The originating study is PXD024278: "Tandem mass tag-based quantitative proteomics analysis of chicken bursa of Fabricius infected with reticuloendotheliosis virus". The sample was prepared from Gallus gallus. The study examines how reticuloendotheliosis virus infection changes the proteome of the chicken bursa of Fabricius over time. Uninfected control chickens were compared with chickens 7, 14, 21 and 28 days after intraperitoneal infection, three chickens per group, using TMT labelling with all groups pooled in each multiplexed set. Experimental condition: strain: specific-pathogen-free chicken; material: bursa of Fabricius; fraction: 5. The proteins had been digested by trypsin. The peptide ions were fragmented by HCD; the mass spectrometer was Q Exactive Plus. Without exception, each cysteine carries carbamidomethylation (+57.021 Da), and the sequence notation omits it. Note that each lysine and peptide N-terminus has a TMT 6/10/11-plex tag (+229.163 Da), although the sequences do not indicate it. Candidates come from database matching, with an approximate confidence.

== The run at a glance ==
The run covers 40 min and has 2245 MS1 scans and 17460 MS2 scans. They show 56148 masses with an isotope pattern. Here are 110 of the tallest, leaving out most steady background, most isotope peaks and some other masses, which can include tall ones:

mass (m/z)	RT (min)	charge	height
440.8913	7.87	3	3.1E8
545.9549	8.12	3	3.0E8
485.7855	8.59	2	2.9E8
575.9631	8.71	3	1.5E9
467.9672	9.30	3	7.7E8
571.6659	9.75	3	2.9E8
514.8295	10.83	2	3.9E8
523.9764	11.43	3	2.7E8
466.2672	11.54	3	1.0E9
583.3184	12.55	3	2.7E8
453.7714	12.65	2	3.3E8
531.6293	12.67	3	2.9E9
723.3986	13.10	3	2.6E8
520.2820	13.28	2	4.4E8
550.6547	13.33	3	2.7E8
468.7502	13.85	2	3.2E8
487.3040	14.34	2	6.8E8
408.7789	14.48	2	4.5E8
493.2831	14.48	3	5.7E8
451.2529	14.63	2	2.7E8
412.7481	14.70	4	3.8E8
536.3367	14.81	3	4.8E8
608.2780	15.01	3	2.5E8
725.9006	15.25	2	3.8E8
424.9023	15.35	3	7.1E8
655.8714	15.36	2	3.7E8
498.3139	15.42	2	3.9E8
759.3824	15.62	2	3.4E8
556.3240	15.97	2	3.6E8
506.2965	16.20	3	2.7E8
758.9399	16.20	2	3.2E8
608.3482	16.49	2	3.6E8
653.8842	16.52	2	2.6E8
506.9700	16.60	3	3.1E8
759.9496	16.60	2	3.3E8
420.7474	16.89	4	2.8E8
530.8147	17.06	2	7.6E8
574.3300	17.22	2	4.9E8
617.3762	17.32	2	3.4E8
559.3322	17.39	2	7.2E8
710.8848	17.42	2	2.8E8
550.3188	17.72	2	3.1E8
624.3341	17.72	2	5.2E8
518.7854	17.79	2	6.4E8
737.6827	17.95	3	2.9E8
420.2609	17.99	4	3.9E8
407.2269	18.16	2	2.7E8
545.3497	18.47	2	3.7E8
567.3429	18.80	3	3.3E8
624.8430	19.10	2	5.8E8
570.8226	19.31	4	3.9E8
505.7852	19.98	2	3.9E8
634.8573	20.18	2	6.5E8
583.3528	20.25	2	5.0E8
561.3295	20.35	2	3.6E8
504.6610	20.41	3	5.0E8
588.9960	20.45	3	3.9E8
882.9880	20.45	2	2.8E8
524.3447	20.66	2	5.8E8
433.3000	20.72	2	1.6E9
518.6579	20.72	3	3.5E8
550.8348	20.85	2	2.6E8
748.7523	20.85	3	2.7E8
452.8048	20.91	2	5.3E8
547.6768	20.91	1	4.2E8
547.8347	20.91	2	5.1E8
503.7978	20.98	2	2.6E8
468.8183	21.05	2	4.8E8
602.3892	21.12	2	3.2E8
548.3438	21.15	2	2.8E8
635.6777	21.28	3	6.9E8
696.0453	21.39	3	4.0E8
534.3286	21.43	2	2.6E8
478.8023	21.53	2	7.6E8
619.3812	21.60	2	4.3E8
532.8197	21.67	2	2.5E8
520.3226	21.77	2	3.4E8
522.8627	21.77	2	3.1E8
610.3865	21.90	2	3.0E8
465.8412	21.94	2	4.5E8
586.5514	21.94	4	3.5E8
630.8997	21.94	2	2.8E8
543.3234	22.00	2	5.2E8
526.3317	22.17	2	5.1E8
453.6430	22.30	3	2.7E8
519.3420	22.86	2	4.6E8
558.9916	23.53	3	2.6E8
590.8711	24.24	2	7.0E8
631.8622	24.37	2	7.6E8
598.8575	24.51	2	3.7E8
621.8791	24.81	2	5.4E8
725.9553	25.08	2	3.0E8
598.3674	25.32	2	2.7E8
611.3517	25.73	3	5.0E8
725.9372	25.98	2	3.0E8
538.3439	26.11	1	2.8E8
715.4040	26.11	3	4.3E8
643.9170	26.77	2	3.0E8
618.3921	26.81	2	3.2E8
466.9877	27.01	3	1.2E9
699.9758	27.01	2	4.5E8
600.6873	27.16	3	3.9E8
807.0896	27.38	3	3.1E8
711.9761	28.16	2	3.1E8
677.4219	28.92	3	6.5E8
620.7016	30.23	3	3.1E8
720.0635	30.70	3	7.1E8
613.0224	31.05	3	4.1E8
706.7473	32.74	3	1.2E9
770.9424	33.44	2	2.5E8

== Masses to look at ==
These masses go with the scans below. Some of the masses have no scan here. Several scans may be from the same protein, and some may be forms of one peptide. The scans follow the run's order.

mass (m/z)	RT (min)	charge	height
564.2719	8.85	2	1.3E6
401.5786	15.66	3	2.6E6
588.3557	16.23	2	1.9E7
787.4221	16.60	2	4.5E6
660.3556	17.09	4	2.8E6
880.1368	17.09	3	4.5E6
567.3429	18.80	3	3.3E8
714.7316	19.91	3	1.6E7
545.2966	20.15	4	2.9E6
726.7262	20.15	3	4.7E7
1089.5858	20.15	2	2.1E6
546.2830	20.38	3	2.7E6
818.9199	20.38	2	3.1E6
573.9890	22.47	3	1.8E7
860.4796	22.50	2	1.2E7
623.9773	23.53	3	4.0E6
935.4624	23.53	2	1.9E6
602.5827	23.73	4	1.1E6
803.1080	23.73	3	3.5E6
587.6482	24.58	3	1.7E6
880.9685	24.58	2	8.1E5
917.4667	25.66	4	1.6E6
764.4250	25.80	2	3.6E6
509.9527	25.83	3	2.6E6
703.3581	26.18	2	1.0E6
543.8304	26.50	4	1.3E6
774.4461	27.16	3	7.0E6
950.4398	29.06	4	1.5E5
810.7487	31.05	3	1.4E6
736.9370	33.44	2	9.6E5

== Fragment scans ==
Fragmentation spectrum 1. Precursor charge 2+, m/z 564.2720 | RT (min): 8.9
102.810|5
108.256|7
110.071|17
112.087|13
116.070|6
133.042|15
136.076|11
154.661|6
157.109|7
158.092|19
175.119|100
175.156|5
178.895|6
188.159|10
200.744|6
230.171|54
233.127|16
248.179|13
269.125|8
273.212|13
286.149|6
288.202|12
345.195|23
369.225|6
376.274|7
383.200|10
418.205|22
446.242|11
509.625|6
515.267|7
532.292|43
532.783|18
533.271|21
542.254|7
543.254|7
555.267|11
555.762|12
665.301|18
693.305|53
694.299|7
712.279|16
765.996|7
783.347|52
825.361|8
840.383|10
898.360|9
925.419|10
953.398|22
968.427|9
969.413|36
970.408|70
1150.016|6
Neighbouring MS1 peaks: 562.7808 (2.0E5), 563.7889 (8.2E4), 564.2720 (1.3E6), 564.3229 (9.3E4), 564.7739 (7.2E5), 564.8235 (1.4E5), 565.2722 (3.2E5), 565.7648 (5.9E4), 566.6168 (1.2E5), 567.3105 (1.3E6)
Best hit: DTSCPYR 90%
Protein: KAT8 regulatory NSL complex subunit 1 like (KANSL1L, A0A8V0YAS4)
What each peak is: 112.087 R-NH3 immonium, 133.042 C(cam) immonium, 136.076 Y immonium, 157.109 y1-H2O, 158.092 y1-NH3, 175.119 y1, 230.171 intact tag, 345.195 b1, 418.205 y3-NH3, 446.242 b2, 515.267 b3-H2O, 533.271 b3, 555.267 p-H2O^2, 555.762 p-NH3^2, 693.305 b4, 783.347 y6

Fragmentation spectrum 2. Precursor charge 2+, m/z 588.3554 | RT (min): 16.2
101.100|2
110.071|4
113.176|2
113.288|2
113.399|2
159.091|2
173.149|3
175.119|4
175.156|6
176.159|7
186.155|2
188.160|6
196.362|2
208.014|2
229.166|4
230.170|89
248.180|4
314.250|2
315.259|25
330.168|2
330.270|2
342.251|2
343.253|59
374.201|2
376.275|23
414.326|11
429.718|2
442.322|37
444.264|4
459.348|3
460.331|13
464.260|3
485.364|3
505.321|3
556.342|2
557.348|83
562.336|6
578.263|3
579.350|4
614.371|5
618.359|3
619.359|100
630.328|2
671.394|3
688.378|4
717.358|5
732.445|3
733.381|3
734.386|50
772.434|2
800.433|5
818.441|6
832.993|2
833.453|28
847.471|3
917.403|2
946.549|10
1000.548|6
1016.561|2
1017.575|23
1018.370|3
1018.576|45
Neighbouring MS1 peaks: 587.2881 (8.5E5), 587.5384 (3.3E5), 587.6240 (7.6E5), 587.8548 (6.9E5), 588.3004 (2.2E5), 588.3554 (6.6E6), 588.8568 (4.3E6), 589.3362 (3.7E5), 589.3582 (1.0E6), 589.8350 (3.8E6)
Best hit: LVN(deam)GGEK 99%
Protein: Splicing factor 3B subunit 3 (SF3B3, A0A1D6UPS9)
What each peak is: 230.170 intact tag, 315.259 a1, 343.253 b1, 376.275 y1, 414.326 a2, 442.322 b2, 505.321 y2, 557.348 b3, 562.336 y3, 579.350 p-H2O^2, 614.371 b4, 619.359 y4, 671.394 b5, 717.358 y5-NH3, 734.386 y5, 772.434 a6, 800.433 b6, 833.453 y6

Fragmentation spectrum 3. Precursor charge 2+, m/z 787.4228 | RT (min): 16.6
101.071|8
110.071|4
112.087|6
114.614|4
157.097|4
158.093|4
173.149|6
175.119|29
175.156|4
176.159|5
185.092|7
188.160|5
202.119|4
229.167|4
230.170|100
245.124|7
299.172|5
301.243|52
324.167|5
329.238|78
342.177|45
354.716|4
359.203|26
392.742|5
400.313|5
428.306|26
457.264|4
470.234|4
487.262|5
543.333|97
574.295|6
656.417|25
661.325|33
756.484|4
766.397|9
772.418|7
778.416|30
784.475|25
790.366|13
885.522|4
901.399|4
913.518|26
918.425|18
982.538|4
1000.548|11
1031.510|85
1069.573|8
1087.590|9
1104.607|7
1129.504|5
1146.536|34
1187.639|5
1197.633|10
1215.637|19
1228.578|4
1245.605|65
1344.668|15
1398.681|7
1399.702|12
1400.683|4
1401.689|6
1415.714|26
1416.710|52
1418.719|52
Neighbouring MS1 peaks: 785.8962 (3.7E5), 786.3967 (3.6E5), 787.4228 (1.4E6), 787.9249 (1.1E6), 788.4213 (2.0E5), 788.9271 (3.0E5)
Best hit: VVDLQESSQPSR 99%
Protein: Ras-related protein Rab-5C (RAB5C, Q98932)
What each peak is: 101.071 Q immonium, 112.087 R-NH3 immonium, 157.097 int. PS-CO, 158.093 y1-NH3, 175.119 y1, 185.092 int. PS, 230.170 intact tag, 245.124 y2-NH3, 301.243 a1, 329.238 b1, 342.177 y3-NH3, 359.203 y3, 400.313 a2, 428.306 b2, 470.234 y4-NH3, 487.262 y4, 543.333 b3, 574.295 y5, 656.417 b4, 661.325 y6, 756.484 a5, 778.416 p-H2O^2, 784.475 b5, 790.366 y7, 885.522 a6, 901.399 y8-NH3, 913.518 b6, 918.425 y8, 982.538 b7-H2O, 1000.548 b7, 1031.510 y9, 1069.573 b8-H2O, 1087.590 b8, 1129.504 y10-NH3, 1146.536 y10, 1187.639 a9, 1197.633 b9-H2O, 1215.637 b9, 1228.578 y11-NH3, 1245.605 y11

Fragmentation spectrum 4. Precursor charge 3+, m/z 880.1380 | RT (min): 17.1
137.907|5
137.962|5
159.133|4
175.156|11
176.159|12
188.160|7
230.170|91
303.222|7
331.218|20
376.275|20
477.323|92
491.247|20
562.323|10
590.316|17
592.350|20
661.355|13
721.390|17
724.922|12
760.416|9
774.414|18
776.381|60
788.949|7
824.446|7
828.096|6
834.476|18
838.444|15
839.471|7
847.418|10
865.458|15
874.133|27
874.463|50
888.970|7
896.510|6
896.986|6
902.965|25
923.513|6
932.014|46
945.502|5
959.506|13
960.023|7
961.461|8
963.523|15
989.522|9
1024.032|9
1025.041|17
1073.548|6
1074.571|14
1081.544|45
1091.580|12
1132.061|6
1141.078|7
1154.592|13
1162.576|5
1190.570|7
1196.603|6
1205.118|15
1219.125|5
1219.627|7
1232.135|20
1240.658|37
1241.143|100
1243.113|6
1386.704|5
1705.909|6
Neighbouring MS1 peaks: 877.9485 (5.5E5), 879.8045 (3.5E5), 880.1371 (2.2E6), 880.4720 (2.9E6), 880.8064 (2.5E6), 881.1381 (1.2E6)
Best hit: TCVADANTQKQELEDTK 99%
Protein: Rho GTPase activating protein 45 (ARHGAP45, A0A8V1ABJ6)
What each peak is: 230.170 intact tag, 303.222 a1, 331.218 b1, 376.275 y1, 477.323 y2, 491.247 b2, 562.323 a3, 590.316 b3, 592.350 y3, 661.355 b4, 721.390 y4, 724.922 y8^2, 774.414 b10^2, 776.381 b5, 788.949 y9^2, 834.476 y5, 838.444 b11^2, 839.471 y10^2, 847.418 b6, 874.133 p-H2O^3, 874.463 p-NH3^3, 902.965 b12^2, 932.014 y12^2, 945.502 y6-H2O, 959.506 b13^2, 961.461 b7, 963.523 y6, 989.522 y13^2, 1024.032 b14^2, 1025.041 y14^2, 1074.571 y15^2, 1081.544 b15^2, 1091.580 y7, 1132.061 b16^2, 1154.592 y16^2, 1162.576 a9, 1190.570 b9

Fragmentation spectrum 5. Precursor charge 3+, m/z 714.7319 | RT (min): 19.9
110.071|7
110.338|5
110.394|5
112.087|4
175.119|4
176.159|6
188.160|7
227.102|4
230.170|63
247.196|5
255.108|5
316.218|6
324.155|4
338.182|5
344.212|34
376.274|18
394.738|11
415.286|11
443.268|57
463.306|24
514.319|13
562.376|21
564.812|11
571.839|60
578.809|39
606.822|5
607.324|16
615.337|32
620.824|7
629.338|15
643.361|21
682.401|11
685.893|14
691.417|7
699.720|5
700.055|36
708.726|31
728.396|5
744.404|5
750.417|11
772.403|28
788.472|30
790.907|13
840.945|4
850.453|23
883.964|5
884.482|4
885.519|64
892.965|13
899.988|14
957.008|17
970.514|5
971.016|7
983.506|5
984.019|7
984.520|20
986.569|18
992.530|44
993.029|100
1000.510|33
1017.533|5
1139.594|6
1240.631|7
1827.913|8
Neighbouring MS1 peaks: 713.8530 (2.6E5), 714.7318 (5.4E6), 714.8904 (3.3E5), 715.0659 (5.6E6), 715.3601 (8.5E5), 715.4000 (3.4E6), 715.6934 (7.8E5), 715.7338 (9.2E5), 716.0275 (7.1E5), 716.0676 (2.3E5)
Best hit: NVAEELDRTPPEVSK 99%
Protein: Splicing factor 3B subunit 3 (SF3B3, A0A1D6UPS9)
What each peak is: 112.087 R-NH3 immonium, 227.102 int. PE, 230.170 intact tag, 316.218 a1, 324.155 int. PPE, 344.212 b1, 376.274 y1, 394.738 y5^2, 415.286 a2, 443.268 y6^2, 463.306 y2, 514.319 b3, 562.376 y3, 571.839 y8^2, 578.809 b8^2, 620.824 b9-NH3^2, 629.338 b9^2, 643.361 b4, 685.893 y10^2, 691.417 y4, 708.726 p-H2O^3, 744.404 a5, 750.417 y11^2, 772.403 b5, 788.472 y5, 790.907 b12^2, 850.453 y13^2, 883.964 b14^2, 885.519 y6, 899.988 y14^2, 986.569 y7, 1000.510 b7, 1139.594 b8-NH3, 1240.631 b9-NH3

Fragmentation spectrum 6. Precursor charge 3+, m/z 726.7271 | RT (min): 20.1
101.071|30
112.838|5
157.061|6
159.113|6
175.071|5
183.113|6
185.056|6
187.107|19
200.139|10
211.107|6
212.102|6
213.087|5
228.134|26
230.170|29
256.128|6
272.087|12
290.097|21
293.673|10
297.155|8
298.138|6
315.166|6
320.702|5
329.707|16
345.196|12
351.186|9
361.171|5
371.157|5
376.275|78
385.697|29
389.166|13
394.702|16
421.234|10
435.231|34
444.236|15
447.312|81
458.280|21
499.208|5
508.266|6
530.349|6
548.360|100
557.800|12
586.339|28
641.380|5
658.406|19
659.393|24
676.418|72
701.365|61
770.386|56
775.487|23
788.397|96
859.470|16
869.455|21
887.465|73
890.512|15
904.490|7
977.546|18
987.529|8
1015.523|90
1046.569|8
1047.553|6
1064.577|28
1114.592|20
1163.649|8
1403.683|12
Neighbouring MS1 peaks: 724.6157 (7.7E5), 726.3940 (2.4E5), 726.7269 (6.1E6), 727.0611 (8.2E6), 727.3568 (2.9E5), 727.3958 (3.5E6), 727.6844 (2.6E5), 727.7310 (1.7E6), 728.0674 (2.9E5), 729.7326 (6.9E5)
Best hit: DIQDSVQVSSDVQTAK 99%
Protein: F-actin-capping protein subunit alpha-1 (CAPZA1, P13127)
What each peak is: 101.071 Q immonium, 157.061 int. SS-H2O, 159.113 int. SV-CO, 175.071 int. SS, 187.107 int. SV, 200.139 int. VQ-CO, 228.134 int. VQ, 230.170 intact tag, 272.087 int. SSD-H2O, 290.097 int. SSD, 297.155 int. SVQ-H2O, 315.166 int. SVQ, 329.707 y4-H2O^2, 345.196 b1, 376.275 y1, 389.166 int. VSSD, 447.312 y2, 458.280 b2, 530.349 y3-H2O, 548.360 y3, 586.339 b3, 658.406 y4-H2O, 659.393 y4-NH3, 676.418 y4, 701.365 b4, 770.386 b5-H2O, 775.487 y5, 788.397 b5, 859.470 a6, 869.455 b6-H2O, 887.465 b6, 890.512 y6, 977.546 y7, 987.529 a7, 1015.523 b7, 1046.569 y8-H2O, 1047.553 y8-NH3, 1064.577 y8, 1114.592 b8, 1163.649 y9, 1403.683 b11

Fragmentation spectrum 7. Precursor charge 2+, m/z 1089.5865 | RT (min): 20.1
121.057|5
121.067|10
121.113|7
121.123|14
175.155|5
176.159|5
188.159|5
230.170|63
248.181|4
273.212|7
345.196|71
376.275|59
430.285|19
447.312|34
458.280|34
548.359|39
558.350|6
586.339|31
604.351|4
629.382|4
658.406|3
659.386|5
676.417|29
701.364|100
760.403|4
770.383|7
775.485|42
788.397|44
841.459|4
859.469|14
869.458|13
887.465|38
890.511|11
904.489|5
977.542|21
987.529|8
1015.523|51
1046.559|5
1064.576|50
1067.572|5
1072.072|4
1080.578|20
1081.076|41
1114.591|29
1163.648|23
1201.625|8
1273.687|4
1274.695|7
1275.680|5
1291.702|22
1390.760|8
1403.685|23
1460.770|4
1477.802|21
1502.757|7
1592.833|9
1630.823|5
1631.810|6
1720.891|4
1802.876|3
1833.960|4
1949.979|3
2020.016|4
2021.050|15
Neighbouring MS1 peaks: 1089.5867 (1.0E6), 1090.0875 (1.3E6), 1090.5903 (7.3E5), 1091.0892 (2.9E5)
Same neutral mass as scan 6, at another charge and at about the same time. The peaks in common include that scan's y2, y3, y4, y5, y6, y7, y8 and y9.
Best hit: DIQDSVQVSSDVQTAK 99%
Protein: F-actin-capping protein subunit alpha-1 (CAPZA1, P13127)
What each peak is: 230.170 intact tag, 345.196 b1, 376.275 y1, 430.285 a2, 447.312 y2, 458.280 b2, 548.359 y3, 586.339 b3, 658.406 y4-H2O, 659.386 y4-NH3, 676.417 y4, 701.364 b4, 760.403 a5, 770.383 b5-H2O, 775.485 y5, 788.397 b5, 859.469 a6, 869.458 b6-H2O, 887.465 b6, 890.511 y6, 977.542 y7, 987.529 a7, 1015.523 b7, 1046.559 y8-H2O, 1064.576 y8, 1080.578 p-H2O^2, 1081.076 p-NH3^2, 1114.591 b8, 1163.648 y9, 1201.625 b9, 1273.687 y10-H2O, 1274.695 y10-H2O iso1, 1291.702 y10, 1390.760 y11, 1403.685 b11, 1460.770 y12-NH3, 1477.802 y12, 1502.757 b12, 1592.833 y13, 1630.823 b13, 1720.891 y14, 1833.960 y15

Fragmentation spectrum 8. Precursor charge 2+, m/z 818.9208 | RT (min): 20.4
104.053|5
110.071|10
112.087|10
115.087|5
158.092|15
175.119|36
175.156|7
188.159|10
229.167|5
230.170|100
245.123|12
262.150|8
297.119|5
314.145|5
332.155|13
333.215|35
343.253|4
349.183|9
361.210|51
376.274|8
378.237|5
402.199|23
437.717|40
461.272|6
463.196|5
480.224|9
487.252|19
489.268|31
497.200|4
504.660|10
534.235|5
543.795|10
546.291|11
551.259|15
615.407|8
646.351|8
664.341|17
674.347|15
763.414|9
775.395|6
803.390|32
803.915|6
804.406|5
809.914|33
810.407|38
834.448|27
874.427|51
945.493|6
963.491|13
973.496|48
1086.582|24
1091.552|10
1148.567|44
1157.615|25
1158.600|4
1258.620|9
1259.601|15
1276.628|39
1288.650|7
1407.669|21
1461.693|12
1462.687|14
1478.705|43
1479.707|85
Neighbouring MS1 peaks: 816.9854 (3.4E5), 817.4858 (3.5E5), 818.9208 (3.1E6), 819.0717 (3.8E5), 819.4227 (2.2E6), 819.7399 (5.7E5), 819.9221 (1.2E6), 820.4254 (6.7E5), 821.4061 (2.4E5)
Best hit: MQGQEAVLAMSSR 99%
Protein: Splicing factor 3B subunit 3 (SF3B3, A0A1D6UPS9)
What each peak is: 104.053 M immonium, 112.087 R-NH3 immonium, 158.092 y1-NH3, 175.119 y1, 230.170 intact tag, 245.123 y2-NH3, 262.150 y2, 314.145 int. QGQ, 332.155 y3-NH3, 333.215 a1, 349.183 y3, 361.210 b1, 461.272 a2, 463.196 y4-NH3, 480.224 y4, 489.268 b2, 534.235 y5-NH3, 546.291 b3, 551.259 y5, 646.351 a4, 664.341 y6, 674.347 b4, 763.414 y7, 775.395 a5, 803.390 b5, 809.914 p-H2O^2, 810.407 p-NH3^2, 834.448 y8, 874.427 b6, 963.491 y9, 973.496 b7, 1086.582 b8, 1091.552 y10, 1148.567 y11, 1157.615 b9, 1258.620 y12-H2O, 1259.601 y12-NH3, 1276.628 y12, 1288.650 b10

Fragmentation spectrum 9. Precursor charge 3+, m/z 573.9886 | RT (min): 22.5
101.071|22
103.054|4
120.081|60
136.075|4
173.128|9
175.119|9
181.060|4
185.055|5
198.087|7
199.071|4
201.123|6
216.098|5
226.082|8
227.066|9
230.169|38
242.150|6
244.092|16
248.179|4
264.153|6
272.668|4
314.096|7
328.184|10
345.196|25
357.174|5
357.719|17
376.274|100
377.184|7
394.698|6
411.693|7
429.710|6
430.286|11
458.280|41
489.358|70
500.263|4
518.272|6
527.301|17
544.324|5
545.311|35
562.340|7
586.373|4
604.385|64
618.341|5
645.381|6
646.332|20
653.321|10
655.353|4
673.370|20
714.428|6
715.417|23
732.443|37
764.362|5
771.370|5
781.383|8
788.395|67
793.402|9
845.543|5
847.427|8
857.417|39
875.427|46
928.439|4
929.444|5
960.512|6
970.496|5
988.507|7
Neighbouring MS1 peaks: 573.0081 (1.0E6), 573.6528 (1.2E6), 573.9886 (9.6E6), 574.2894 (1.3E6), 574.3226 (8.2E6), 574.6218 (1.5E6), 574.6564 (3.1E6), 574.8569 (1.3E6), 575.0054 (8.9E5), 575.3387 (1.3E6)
Best hit: DISQDSLQDIK 99%
Protein: RBR-type E3 ubiquitin transferase (ARIH1, A0A1D5PH50)
What each peak is: 101.071 Q immonium, 173.128 int. IS-CO, 198.087 int. SQ-H2O, 201.123 int. IS, 216.098 int. SQ, 230.169 intact tag, 242.150 int. LQ, 244.092 int. QD, 345.196 b1, 357.174 int. LQD, 357.719 y4-H2O^2, 376.274 y1, 430.286 a2, 458.280 b2, 489.358 y2, 527.301 b3-H2O, 545.311 b3, 586.373 y3-H2O, 604.385 y3, 655.353 b4-H2O, 673.370 b4, 714.428 y4-H2O, 715.417 y4-NH3, 732.443 y4, 771.370 b5-NH3, 788.395 b5, 847.427 a6, 857.417 b6-H2O, 875.427 b6, 960.512 a7, 970.496 b7-H2O, 988.507 b7

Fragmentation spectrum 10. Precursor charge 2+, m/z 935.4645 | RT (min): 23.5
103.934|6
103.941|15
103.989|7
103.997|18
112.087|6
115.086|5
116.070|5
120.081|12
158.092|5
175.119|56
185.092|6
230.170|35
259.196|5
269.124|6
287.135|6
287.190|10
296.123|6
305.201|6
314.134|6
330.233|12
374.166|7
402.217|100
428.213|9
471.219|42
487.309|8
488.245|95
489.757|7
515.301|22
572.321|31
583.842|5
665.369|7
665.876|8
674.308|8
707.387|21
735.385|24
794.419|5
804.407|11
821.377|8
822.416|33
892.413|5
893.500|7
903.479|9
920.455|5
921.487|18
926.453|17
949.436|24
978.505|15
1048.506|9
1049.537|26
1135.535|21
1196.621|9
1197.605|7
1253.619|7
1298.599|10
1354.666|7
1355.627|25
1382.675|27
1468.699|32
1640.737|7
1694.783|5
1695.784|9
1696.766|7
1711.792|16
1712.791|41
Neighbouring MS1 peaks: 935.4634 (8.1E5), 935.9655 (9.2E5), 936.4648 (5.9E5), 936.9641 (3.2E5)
Best hit: GDLGYSVGAFGEPSER 99%
Protein: Rho GTPase activating protein 45 (ARHGAP45, A0A8V1ABJ6)
What each peak is: 112.087 R-NH3 immonium, 120.081 F immonium, 158.092 y1-NH3, 175.119 y1, 185.092 int. PS, 230.170 intact tag, 259.196 a1, 287.135 y2-NH3, 287.190 b1, 296.123 int. EPS-H2O, 314.134 int. EPS, 374.166 y3-NH3, 402.217 b2, 471.219 y4-NH3, 487.309 a3, 488.245 y4, 515.301 b3, 572.321 b4, 674.308 y6, 707.387 a5, 735.385 b5, 794.419 a6, 804.407 b6-H2O, 821.377 y7, 822.416 b6, 892.413 y8, 903.479 b7-H2O, 921.487 b7, 926.453 p-H2O^2, 949.436 y9, 978.505 b8, 1048.506 y10, 1049.537 b9, 1135.535 y11, 1196.621 b10, 1298.599 y12, 1355.627 y13, 1382.675 b12, 1468.699 y14

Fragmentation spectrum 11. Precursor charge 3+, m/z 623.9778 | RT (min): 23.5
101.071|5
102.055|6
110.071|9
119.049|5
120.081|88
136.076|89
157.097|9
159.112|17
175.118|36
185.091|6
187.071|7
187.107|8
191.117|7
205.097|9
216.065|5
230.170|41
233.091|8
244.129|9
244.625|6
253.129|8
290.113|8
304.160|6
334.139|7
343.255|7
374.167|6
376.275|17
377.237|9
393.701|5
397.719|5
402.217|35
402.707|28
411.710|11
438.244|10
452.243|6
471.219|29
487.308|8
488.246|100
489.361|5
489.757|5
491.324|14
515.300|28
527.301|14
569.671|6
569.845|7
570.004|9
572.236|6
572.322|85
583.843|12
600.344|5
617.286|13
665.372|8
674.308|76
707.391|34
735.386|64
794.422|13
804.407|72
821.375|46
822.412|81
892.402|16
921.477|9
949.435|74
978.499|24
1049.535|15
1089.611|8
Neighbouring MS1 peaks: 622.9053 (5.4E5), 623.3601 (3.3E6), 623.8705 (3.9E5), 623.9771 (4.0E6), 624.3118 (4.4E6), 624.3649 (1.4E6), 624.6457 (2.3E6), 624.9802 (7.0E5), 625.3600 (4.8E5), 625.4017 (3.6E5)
The same neutral mass as scan 10, in a different charge state and at about the same time. The peaks in common include scan 10's b8, b9, y1, y4, y6, y7, y8 and y9.
Best hit: GDLGYSVGAFGEPSER 99%
Protein: Rho GTPase activating protein 45 (ARHGAP45, A0A8V1ABJ6)
What each peak is: 102.055 E immonium, 120.081 F immonium, 136.076 Y immonium, 157.097 int. VG, 159.112 int. SV-CO, 175.118 y1, 185.091 int. PS, 187.071 int. GE, 187.107 int. SV, 205.097 int. FG, 230.170 intact tag, 244.129 int. SVG, 244.625 y4^2, 304.160 y2, 334.139 int. FGE, 374.167 y3-NH3, 402.217 b2, 471.219 y4-NH3, 487.308 a3, 488.246 y4, 515.300 b3, 572.322 b4, 617.286 y5, 674.308 y6, 707.391 a5, 735.386 b5, 794.422 a6, 804.407 b6-H2O, 821.375 y7, 822.412 b6, 892.402 y8, 921.477 b7, 949.435 y9, 978.499 b8, 1049.535 b9

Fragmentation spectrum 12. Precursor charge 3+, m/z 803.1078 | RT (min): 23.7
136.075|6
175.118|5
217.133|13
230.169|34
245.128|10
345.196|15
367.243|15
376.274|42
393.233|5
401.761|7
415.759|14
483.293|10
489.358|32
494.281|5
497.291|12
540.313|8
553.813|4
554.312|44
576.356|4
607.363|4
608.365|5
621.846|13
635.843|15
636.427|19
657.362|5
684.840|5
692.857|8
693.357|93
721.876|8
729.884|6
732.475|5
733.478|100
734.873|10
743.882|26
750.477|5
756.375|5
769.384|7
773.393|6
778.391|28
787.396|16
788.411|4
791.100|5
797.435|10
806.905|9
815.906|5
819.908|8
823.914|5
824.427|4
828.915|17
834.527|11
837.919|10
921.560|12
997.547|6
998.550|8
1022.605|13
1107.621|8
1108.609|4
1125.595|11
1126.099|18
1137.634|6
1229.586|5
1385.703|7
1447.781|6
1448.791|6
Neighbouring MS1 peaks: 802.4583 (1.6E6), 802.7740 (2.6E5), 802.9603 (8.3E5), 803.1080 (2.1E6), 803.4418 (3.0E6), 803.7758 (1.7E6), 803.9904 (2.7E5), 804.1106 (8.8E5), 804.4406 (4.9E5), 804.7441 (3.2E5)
Best hit: DKGAYNYDTSTPFLK 99%
Protein: Alpha-mannosidase (MAN2A1, A0A8V0Y7C8)
What each peak is: 136.075 Y immonium, 217.133 int. PF-CO, 230.169 intact tag, 245.128 int. PF, 345.196 b1, 367.243 y4^2, 376.274 y1, 415.759 b4^2, 489.358 y2, 497.291 b5^2, 554.312 b6^2, 635.843 b7^2, 636.427 y3, 684.840 b8-NH3^2, 693.357 b8^2, 733.478 y4, 734.873 b9-H2O^2, 743.882 b9^2, 778.391 b10-H2O^2, 787.396 b10^2, 797.435 p-NH3^3, 828.915 b11-H2O^2, 834.527 y5, 837.919 b11^2, 921.560 y6, 1022.605 y7, 1107.621 b6, 1137.634 y8, 1385.703 b8

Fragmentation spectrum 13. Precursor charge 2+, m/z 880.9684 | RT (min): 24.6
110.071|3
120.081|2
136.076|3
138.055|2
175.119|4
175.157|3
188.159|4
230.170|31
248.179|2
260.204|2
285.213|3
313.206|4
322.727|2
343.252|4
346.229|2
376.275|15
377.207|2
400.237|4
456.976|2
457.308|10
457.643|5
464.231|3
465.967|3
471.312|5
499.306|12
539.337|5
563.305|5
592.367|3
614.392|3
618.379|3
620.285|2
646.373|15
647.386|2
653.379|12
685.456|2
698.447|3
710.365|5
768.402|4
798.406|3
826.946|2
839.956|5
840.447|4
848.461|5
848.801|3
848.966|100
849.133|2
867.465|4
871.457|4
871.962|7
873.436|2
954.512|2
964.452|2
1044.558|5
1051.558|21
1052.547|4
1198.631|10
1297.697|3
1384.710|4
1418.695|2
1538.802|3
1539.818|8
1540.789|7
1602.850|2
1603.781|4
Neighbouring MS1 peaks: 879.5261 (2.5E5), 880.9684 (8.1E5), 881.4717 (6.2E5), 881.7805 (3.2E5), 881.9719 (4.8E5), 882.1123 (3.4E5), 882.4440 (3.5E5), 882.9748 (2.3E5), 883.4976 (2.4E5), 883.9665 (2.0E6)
Best hit: M(ox)SVFPSVDNYK 99%
Protein: Alpha-mannosidase (MAN2A1, A0A8V0Y7C8)
What each peak is: 120.081 F immonium, 136.076 Y immonium, 230.170 intact tag, 376.275 y1, 377.207 b1, 400.237 b2-CH4SO, 464.231 b2, 499.306 b3-CH4SO, 539.337 y2, 563.305 b3, 646.373 b4-CH4SO, 653.379 y3, 710.365 b4, 768.402 y4, 848.966 p-CH4SO^2, 867.465 y5, 871.962 p-H2O^2, 954.512 y6, 1044.558 b8-CH4SO, 1051.558 y7, 1198.631 y8, 1297.697 y9, 1384.710 y10

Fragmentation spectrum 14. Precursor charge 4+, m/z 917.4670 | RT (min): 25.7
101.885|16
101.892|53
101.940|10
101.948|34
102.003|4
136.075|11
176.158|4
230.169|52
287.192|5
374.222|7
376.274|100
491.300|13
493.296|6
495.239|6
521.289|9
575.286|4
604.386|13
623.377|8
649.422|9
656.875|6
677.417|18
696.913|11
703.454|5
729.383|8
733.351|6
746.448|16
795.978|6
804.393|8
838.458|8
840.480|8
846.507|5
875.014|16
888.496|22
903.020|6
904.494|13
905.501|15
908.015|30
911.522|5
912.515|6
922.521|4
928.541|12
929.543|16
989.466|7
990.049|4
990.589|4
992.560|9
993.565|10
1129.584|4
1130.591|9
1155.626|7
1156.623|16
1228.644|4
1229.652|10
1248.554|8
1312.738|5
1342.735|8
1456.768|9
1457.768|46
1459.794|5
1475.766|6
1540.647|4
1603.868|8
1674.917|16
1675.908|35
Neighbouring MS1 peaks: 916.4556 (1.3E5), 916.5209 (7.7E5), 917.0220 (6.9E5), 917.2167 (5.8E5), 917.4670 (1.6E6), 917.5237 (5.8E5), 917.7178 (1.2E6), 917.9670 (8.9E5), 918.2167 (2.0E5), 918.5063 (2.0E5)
Best hit: TEDGTANAGSDYEFTEGTVVFKPGETQK selected as M+1 99%
Protein: Sodium/calcium exchanger 1 (NCX1, Q000J5)
What each peak is: 136.075 Y immonium, 230.169 intact tag, 376.274 y1, 575.286 b3, 623.377 y7^2, 696.913 y8^2, 733.351 b5, 746.448 y9^2, 795.978 y10^2, 804.393 b6, 846.507 y11^2, 875.014 y12^2, 888.496 y6, 989.466 b8, 990.049 y14^2, 1248.554 b11, 1540.647 b13

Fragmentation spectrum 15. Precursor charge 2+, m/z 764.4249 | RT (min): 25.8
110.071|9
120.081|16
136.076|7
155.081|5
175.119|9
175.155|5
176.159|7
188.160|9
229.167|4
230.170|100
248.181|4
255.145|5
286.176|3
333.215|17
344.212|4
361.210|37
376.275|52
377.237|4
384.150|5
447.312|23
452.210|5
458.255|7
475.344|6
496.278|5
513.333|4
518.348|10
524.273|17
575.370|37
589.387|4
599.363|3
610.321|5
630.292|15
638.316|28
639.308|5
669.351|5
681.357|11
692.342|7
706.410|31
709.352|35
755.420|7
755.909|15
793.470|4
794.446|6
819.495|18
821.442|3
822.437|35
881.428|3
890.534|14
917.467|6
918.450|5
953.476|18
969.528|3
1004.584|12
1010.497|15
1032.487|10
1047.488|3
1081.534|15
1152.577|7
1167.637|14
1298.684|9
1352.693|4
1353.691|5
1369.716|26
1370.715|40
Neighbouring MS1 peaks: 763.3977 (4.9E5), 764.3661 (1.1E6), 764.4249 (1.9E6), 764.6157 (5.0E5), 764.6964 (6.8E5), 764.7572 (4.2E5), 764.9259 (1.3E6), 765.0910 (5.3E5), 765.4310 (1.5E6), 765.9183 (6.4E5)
Best hit: MYNALMGAAK 99%
Protein: Rho GTPase activating protein 45 (ARHGAP45, A0A8V1ABJ6)
What each peak is: 136.076 Y immonium, 230.170 intact tag, 333.215 a1, 361.210 b1, 376.275 y1, 447.312 y2, 496.278 a2, 518.348 y3, 524.273 b2, 575.370 y4, 610.321 a3, 638.316 b3, 681.357 a4, 706.410 y5, 709.352 b4, 755.420 p-H2O^2, 755.909 p-NH3^2, 794.446 a5, 819.495 y6, 822.437 b5, 890.534 y7, 953.476 b6, 1010.497 b7, 1081.534 b8, 1152.577 b9, 1167.637 y9

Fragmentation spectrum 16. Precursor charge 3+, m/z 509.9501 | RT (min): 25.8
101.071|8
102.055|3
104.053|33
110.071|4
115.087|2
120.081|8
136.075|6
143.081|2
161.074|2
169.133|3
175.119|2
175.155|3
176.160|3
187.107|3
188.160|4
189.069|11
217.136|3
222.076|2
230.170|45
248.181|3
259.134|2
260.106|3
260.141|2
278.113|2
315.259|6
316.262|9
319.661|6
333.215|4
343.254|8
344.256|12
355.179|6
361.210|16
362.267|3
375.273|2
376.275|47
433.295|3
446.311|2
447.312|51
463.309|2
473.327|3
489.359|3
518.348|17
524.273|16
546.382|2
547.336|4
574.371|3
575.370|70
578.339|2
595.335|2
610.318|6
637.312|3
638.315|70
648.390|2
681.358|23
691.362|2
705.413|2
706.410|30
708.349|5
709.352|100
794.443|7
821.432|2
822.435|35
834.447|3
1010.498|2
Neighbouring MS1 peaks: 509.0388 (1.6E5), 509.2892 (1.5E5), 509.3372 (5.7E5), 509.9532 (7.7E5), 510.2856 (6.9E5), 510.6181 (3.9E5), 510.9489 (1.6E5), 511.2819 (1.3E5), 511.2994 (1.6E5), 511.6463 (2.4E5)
Same neutral mass as scan 15, at another charge and at about the same time. Shared peaks include that scan's b4, b5, b7, y1, y2, y3, y4 and y5.
Best hit: MYNALMGAAK 99%
Protein: Rho GTPase activating protein 45 (ARHGAP45, A0A8V1ABJ6)
What each peak is: 104.053 M immonium, 115.087 int. AA-CO, 136.075 Y immonium, 143.081 int. AA, 161.074 int. MG-CO, 189.069 int. MG, 230.170 intact tag, 260.106 int. MGA, 278.113 int. YN, 333.215 a1, 361.210 b1, 376.275 y1, 447.312 y2, 518.348 y3, 524.273 b2, 575.370 y4, 610.318 a3, 638.315 b3, 681.358 a4, 706.410 y5, 709.352 b4, 794.443 a5, 822.435 b5, 1010.498 b7

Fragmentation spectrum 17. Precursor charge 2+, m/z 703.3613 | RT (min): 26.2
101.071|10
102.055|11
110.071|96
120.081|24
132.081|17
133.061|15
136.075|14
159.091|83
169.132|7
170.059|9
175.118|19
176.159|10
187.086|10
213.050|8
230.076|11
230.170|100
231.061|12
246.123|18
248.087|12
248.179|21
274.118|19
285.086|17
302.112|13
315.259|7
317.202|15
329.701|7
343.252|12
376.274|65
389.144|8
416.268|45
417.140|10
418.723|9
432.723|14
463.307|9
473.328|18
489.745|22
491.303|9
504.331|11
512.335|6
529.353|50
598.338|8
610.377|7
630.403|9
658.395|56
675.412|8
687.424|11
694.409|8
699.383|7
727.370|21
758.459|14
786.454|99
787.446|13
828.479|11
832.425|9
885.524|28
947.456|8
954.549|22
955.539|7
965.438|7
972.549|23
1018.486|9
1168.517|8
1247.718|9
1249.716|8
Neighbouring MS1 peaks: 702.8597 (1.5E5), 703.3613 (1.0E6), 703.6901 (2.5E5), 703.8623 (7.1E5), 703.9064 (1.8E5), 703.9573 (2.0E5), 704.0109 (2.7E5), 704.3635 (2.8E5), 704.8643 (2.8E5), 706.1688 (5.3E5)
Best hit: SVIEQVSWDN 99%
Protein: Myosin phosphatase Rho interacting protein (MPRIP, A0A8V0ZLK7)
What each peak is: 101.071 Q immonium, 102.055 E immonium, 133.061 y1, 159.091 W immonium, 230.076 y2-H2O, 230.170 intact tag, 231.061 y2-NH3, 248.087 y2, 317.202 b1, 389.144 int. SWD, 416.268 b2, 417.140 y3-NH3, 529.353 b3, 630.403 a4, 658.395 b4, 758.459 a5, 786.454 b5, 885.524 b6, 954.549 b7-H2O, 972.549 b7

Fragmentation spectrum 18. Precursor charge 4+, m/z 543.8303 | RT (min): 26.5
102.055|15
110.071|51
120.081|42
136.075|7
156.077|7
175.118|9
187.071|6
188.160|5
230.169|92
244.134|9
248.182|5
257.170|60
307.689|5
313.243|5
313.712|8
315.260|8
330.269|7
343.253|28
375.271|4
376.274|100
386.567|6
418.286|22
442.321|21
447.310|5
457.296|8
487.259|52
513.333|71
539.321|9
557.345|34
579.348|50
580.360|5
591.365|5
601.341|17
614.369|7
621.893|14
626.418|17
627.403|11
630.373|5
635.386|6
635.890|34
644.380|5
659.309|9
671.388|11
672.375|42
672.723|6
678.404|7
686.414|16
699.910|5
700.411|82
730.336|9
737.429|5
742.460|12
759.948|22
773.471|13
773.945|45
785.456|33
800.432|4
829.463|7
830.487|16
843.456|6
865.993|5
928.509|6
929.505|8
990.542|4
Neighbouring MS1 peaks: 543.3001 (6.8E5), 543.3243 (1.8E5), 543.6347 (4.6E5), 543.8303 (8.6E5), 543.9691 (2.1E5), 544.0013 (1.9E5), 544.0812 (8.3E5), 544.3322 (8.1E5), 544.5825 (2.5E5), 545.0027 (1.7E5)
Against scan 2, this peptide measures about 996.60 Da heavier. Recurring here: scan 2's b1, b2, b3, b4, b5, b6 and y1.
Best hit: LVN(deam)GGEKLEFLHK 99%
Protein: Splicing factor 3B subunit 3 (SF3B3, A0A1D6UPS9)
What each peak is: 102.055 E immonium, 110.071 H immonium, 120.081 F immonium, 187.071 int. GE, 230.169 intact tag, 257.170 y2^2, 313.712 y3^2, 315.260 a1, 343.253 b1, 376.274 y1, 442.321 b2, 513.333 y2, 539.321 y10^3, 557.345 b3, 579.348 b7^2, 614.369 b4, 626.418 y3, 635.890 b8^2, 671.388 b5, 700.411 b9^2, 742.460 y8-H2O^2, 773.945 b10^2, 800.432 b6, 830.487 b11^2, 865.993 y11^2

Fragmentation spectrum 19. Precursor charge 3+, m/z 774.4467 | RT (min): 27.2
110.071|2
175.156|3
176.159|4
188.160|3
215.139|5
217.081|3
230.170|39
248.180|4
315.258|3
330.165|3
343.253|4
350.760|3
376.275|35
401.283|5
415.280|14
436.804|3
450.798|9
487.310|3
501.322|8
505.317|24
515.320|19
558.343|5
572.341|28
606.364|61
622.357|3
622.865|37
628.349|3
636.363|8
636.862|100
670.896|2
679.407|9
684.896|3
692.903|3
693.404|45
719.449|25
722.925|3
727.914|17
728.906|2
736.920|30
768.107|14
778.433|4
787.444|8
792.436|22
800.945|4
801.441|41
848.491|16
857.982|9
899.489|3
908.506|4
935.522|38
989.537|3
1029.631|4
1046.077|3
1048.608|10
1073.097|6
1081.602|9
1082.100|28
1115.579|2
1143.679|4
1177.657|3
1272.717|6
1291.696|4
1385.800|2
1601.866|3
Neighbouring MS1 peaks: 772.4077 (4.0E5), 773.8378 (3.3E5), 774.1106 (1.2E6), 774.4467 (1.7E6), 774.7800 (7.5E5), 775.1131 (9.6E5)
Best hit: LKEAENELSEITEK selected as M+1 99%
Protein: Solute carrier family 4 member 1 adaptor protein (SLC4A1AP, A0A8V0ZCH4)
What each peak is: 215.139 int. IT, 217.081 int. SE, 230.170 intact tag, 315.258 a1, 330.165 int. ELS, 343.253 b1, 350.760 b2^2, 376.275 y1, 415.280 b3^2, 450.798 b4^2, 487.310 y2-H2O, 505.317 y2, 515.320 b5^2, 558.343 int. KEA, 572.341 b6^2, 606.364 y3, 628.349 b7-NH3^2, 636.862 b7^2, 684.896 b8-NH3^2, 693.404 b8^2, 719.449 y4, 727.914 b9-H2O^2, 736.920 b9^2, 768.107 p-H2O^3, 792.436 b10-H2O^2, 801.441 b10^2, 848.491 y5, 857.982 b11^2, 908.506 b12^2, 935.522 y6, 989.537 y13^2, 1029.631 b5, 1048.608 y7, 1143.679 b6, 1177.657 y8, 1272.717 b7, 1291.696 y9, 1385.800 b8, 1601.866 b10

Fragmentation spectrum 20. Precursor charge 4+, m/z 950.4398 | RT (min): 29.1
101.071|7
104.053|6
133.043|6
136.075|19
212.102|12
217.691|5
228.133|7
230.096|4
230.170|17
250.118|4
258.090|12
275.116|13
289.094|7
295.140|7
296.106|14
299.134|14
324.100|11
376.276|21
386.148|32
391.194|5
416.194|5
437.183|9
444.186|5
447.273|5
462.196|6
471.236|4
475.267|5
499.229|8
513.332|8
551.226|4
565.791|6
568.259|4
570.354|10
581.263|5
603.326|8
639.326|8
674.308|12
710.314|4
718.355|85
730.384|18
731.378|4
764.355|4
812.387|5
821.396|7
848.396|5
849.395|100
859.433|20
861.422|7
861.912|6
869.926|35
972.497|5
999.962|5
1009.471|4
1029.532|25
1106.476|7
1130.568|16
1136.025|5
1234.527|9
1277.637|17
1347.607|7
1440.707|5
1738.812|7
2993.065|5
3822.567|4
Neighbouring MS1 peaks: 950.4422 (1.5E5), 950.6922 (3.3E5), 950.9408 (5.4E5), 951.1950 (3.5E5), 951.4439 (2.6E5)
Best hit: SSAQDMPCQICYLNYPNSYFTGLECGHK 99%
Protein: RBR-type E3 ubiquitin transferase (ARIH1, A0A1D5PH50)
What each peak is: 101.071 Q immonium, 104.053 M immonium, 133.043 C(cam) immonium, 136.075 Y immonium, 212.102 int. PN, 228.133 int. LN, 230.096 int. PC-CO, 230.170 intact tag, 258.090 int. PC, 289.094 int. CQ, 296.106 int. CY-CO, 299.134 int. PNS, 324.100 int. CY, 376.276 y1, 386.148 int. PCQ, 391.194 int. YLN, 437.183 int. ICY, 447.273 a3, 462.196 int. YPNS, 475.267 b3, 499.229 int. PCQI, 513.332 y2, 551.226 int. CYLN, 565.791 y8^2, 570.354 y3, 603.326 b4, 639.326 y9^2, 710.314 int. PNSYFT, 718.355 b5, 730.384 y4, 812.387 y12-H2O^2, 821.396 y12^2, 849.395 b6, 859.433 y5, 869.926 y13^2, 972.497 y6, 999.962 y15-NH3^2, 1029.532 y7, 1106.476 b8, 1130.568 y8, 1234.527 b9, 1277.637 y9, 1347.607 b10, 1440.707 y10, 1738.812 y13

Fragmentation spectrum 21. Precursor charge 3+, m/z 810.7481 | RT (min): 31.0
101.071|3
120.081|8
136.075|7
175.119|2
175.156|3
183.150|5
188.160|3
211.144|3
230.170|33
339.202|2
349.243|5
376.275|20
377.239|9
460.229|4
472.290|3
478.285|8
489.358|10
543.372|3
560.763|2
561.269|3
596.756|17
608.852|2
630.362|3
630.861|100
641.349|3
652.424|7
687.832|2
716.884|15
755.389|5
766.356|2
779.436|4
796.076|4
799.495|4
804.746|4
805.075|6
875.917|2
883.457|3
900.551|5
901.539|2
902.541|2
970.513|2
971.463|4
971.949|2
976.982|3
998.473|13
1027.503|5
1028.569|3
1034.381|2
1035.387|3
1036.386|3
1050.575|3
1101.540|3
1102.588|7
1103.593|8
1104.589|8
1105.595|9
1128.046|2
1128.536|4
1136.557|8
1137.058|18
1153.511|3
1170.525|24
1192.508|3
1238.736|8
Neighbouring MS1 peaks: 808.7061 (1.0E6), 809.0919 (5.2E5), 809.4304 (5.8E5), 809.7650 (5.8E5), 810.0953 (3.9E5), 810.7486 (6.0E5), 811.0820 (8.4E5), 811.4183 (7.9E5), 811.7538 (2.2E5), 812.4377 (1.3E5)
Best hit: FTYNQDGDPIQTFYIK with a sodium ion in place of a proton (+21.982 Da); the site is not settled 90%
Protein: Sad1 and UNC84 domain containing 2 (SUN2, A0A8V0YMK5)
What each peak is: 101.071 Q immonium, 120.081 F immonium, 136.075 Y immonium, 230.170 intact tag, 339.202 int. PIQ, 349.243 a1, 376.275 y1, 377.239 b1, 478.285 b2, 489.358 y2, 641.349 b3, 652.424 y3, 716.884 y10^2, 755.389 b4, 799.495 y4, 804.746 p-H2O^3, 805.075 p-NH3^3, 883.457 b5, 900.551 y5, 976.982 y14^2, 998.473 b6, 1027.503 y15^2, 1192.508 b8, 1238.736 y8

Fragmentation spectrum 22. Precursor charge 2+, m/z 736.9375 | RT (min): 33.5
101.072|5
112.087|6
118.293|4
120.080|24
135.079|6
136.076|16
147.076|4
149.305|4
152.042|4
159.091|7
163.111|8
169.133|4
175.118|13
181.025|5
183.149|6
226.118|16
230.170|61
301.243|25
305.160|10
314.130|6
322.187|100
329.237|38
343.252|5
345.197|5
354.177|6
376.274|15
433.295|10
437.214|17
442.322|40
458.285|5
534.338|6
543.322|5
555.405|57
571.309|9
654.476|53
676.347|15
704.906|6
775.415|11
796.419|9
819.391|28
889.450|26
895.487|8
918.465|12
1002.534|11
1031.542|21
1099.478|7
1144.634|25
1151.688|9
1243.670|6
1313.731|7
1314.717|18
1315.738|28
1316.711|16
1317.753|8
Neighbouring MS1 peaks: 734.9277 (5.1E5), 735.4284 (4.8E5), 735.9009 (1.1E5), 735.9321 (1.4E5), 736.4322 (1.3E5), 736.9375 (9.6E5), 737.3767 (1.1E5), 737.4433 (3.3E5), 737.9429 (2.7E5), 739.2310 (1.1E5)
Best hit: VLLVPLGDDFR 99%
Protein: a variant or close relative of Alpha-mannosidase (MAN2A1, A0A8V0Y7C8)
What each peak is: 112.087 R-NH3 immonium, 120.080 F immonium, 175.118 y1, 230.170 intact tag, 301.243 a1, 305.160 y2-NH3, 322.187 y2, 329.237 b1, 437.214 y3, 442.322 b2, 555.405 b3, 654.476 b4, 819.391 y7, 918.465 y8, 1031.542 y9, 1144.634 y10, 1151.688 b9

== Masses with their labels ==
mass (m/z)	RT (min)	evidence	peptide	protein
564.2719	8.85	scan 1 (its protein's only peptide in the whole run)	DTSCPYR	KANSL1L (rests on one peptide)
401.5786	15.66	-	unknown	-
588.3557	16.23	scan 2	LVN(deam)GGEK	SF3B3
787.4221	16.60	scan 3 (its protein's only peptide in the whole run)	VVDLQESSQPSR	RAB5C (rests on one peptide)
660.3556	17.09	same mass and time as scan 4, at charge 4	TCVADANTQKQELEDTK	ARHGAP45
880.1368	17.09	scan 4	TCVADANTQKQELEDTK	ARHGAP45
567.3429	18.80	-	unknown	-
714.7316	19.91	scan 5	NVAEELDRTPPEVSK	SF3B3
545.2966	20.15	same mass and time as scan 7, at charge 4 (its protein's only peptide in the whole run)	DIQDSVQVSSDVQTAK	CAPZA1 (rests on one peptide)
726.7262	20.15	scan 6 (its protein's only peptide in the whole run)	DIQDSVQVSSDVQTAK	CAPZA1 (rests on one peptide)
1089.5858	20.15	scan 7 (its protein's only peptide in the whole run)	DIQDSVQVSSDVQTAK	CAPZA1 (rests on one peptide)
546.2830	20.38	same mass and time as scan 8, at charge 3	MQGQEAVLAMSSR	SF3B3
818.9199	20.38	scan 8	MQGQEAVLAMSSR	SF3B3
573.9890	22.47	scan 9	DISQDSLQDIK	ARIH1
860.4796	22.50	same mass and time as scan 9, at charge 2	DISQDSLQDIK	ARIH1
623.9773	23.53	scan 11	GDLGYSVGAFGEPSER	ARHGAP45
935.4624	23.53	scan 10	GDLGYSVGAFGEPSER	ARHGAP45
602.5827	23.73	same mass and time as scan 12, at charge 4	DKGAYNYDTSTPFLK	MAN2A1
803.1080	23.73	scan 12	DKGAYNYDTSTPFLK	MAN2A1
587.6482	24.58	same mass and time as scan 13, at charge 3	M(ox)SVFPSVDNYK	MAN2A1
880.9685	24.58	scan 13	M(ox)SVFPSVDNYK	MAN2A1
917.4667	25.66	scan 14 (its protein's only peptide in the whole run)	TEDGTANAGSDYEFTEGTVVFKPGETQK selected as M+1	NCX1 (rests on one peptide)
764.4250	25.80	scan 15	MYNALMGAAK	ARHGAP45
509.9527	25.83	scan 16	MYNALMGAAK	ARHGAP45
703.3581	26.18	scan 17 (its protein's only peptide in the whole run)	SVIEQVSWDN	MPRIP (rests on one peptide)
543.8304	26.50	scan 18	LVN(deam)GGEKLEFLHK	SF3B3
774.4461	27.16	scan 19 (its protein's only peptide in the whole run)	LKEAENELSEITEK selected as M+1	SLC4A1AP (rests on one peptide)
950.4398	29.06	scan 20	SSAQDMPCQICYLNYPNSYFTGLECGHK	ARIH1
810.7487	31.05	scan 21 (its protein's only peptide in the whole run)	FTYNQDGDPIQTFYIK with a sodium ion in place of a proton (+21.982 Da) (unlocalised)	SUN2 (rests on one peptide)
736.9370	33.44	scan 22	VLLVPLGDDFR	a variant or close relative of MAN2A1

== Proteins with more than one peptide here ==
- Scans 2, 5, 8 and 18: 4 peptides of Splicing factor 3B subunit 3 (SF3B3, A0A1D6UPS9). These scans cover residues 706-718, 930-942 and 1192-1206 of its 1217 residues.
- Scans 4, 10, 11, 15 and 16: 3 peptides of Rho GTPase activating protein 45 (ARHGAP45, A0A8V1ABJ6). These scans cover residues 480-496, 864-873 and 1032-1047 of its 1127 residues.
- Scans 9 and 20: 2 peptides of RBR-type E3 ubiquitin transferase (ARIH1, A0A1D5PH50). These scans cover residues 174-201 and 507-517 of its 552 residues.
- Scans 12, 13 and 22: 3 peptides of Alpha-mannosidase (MAN2A1, A0A8V0Y7C8) or of its close relatives.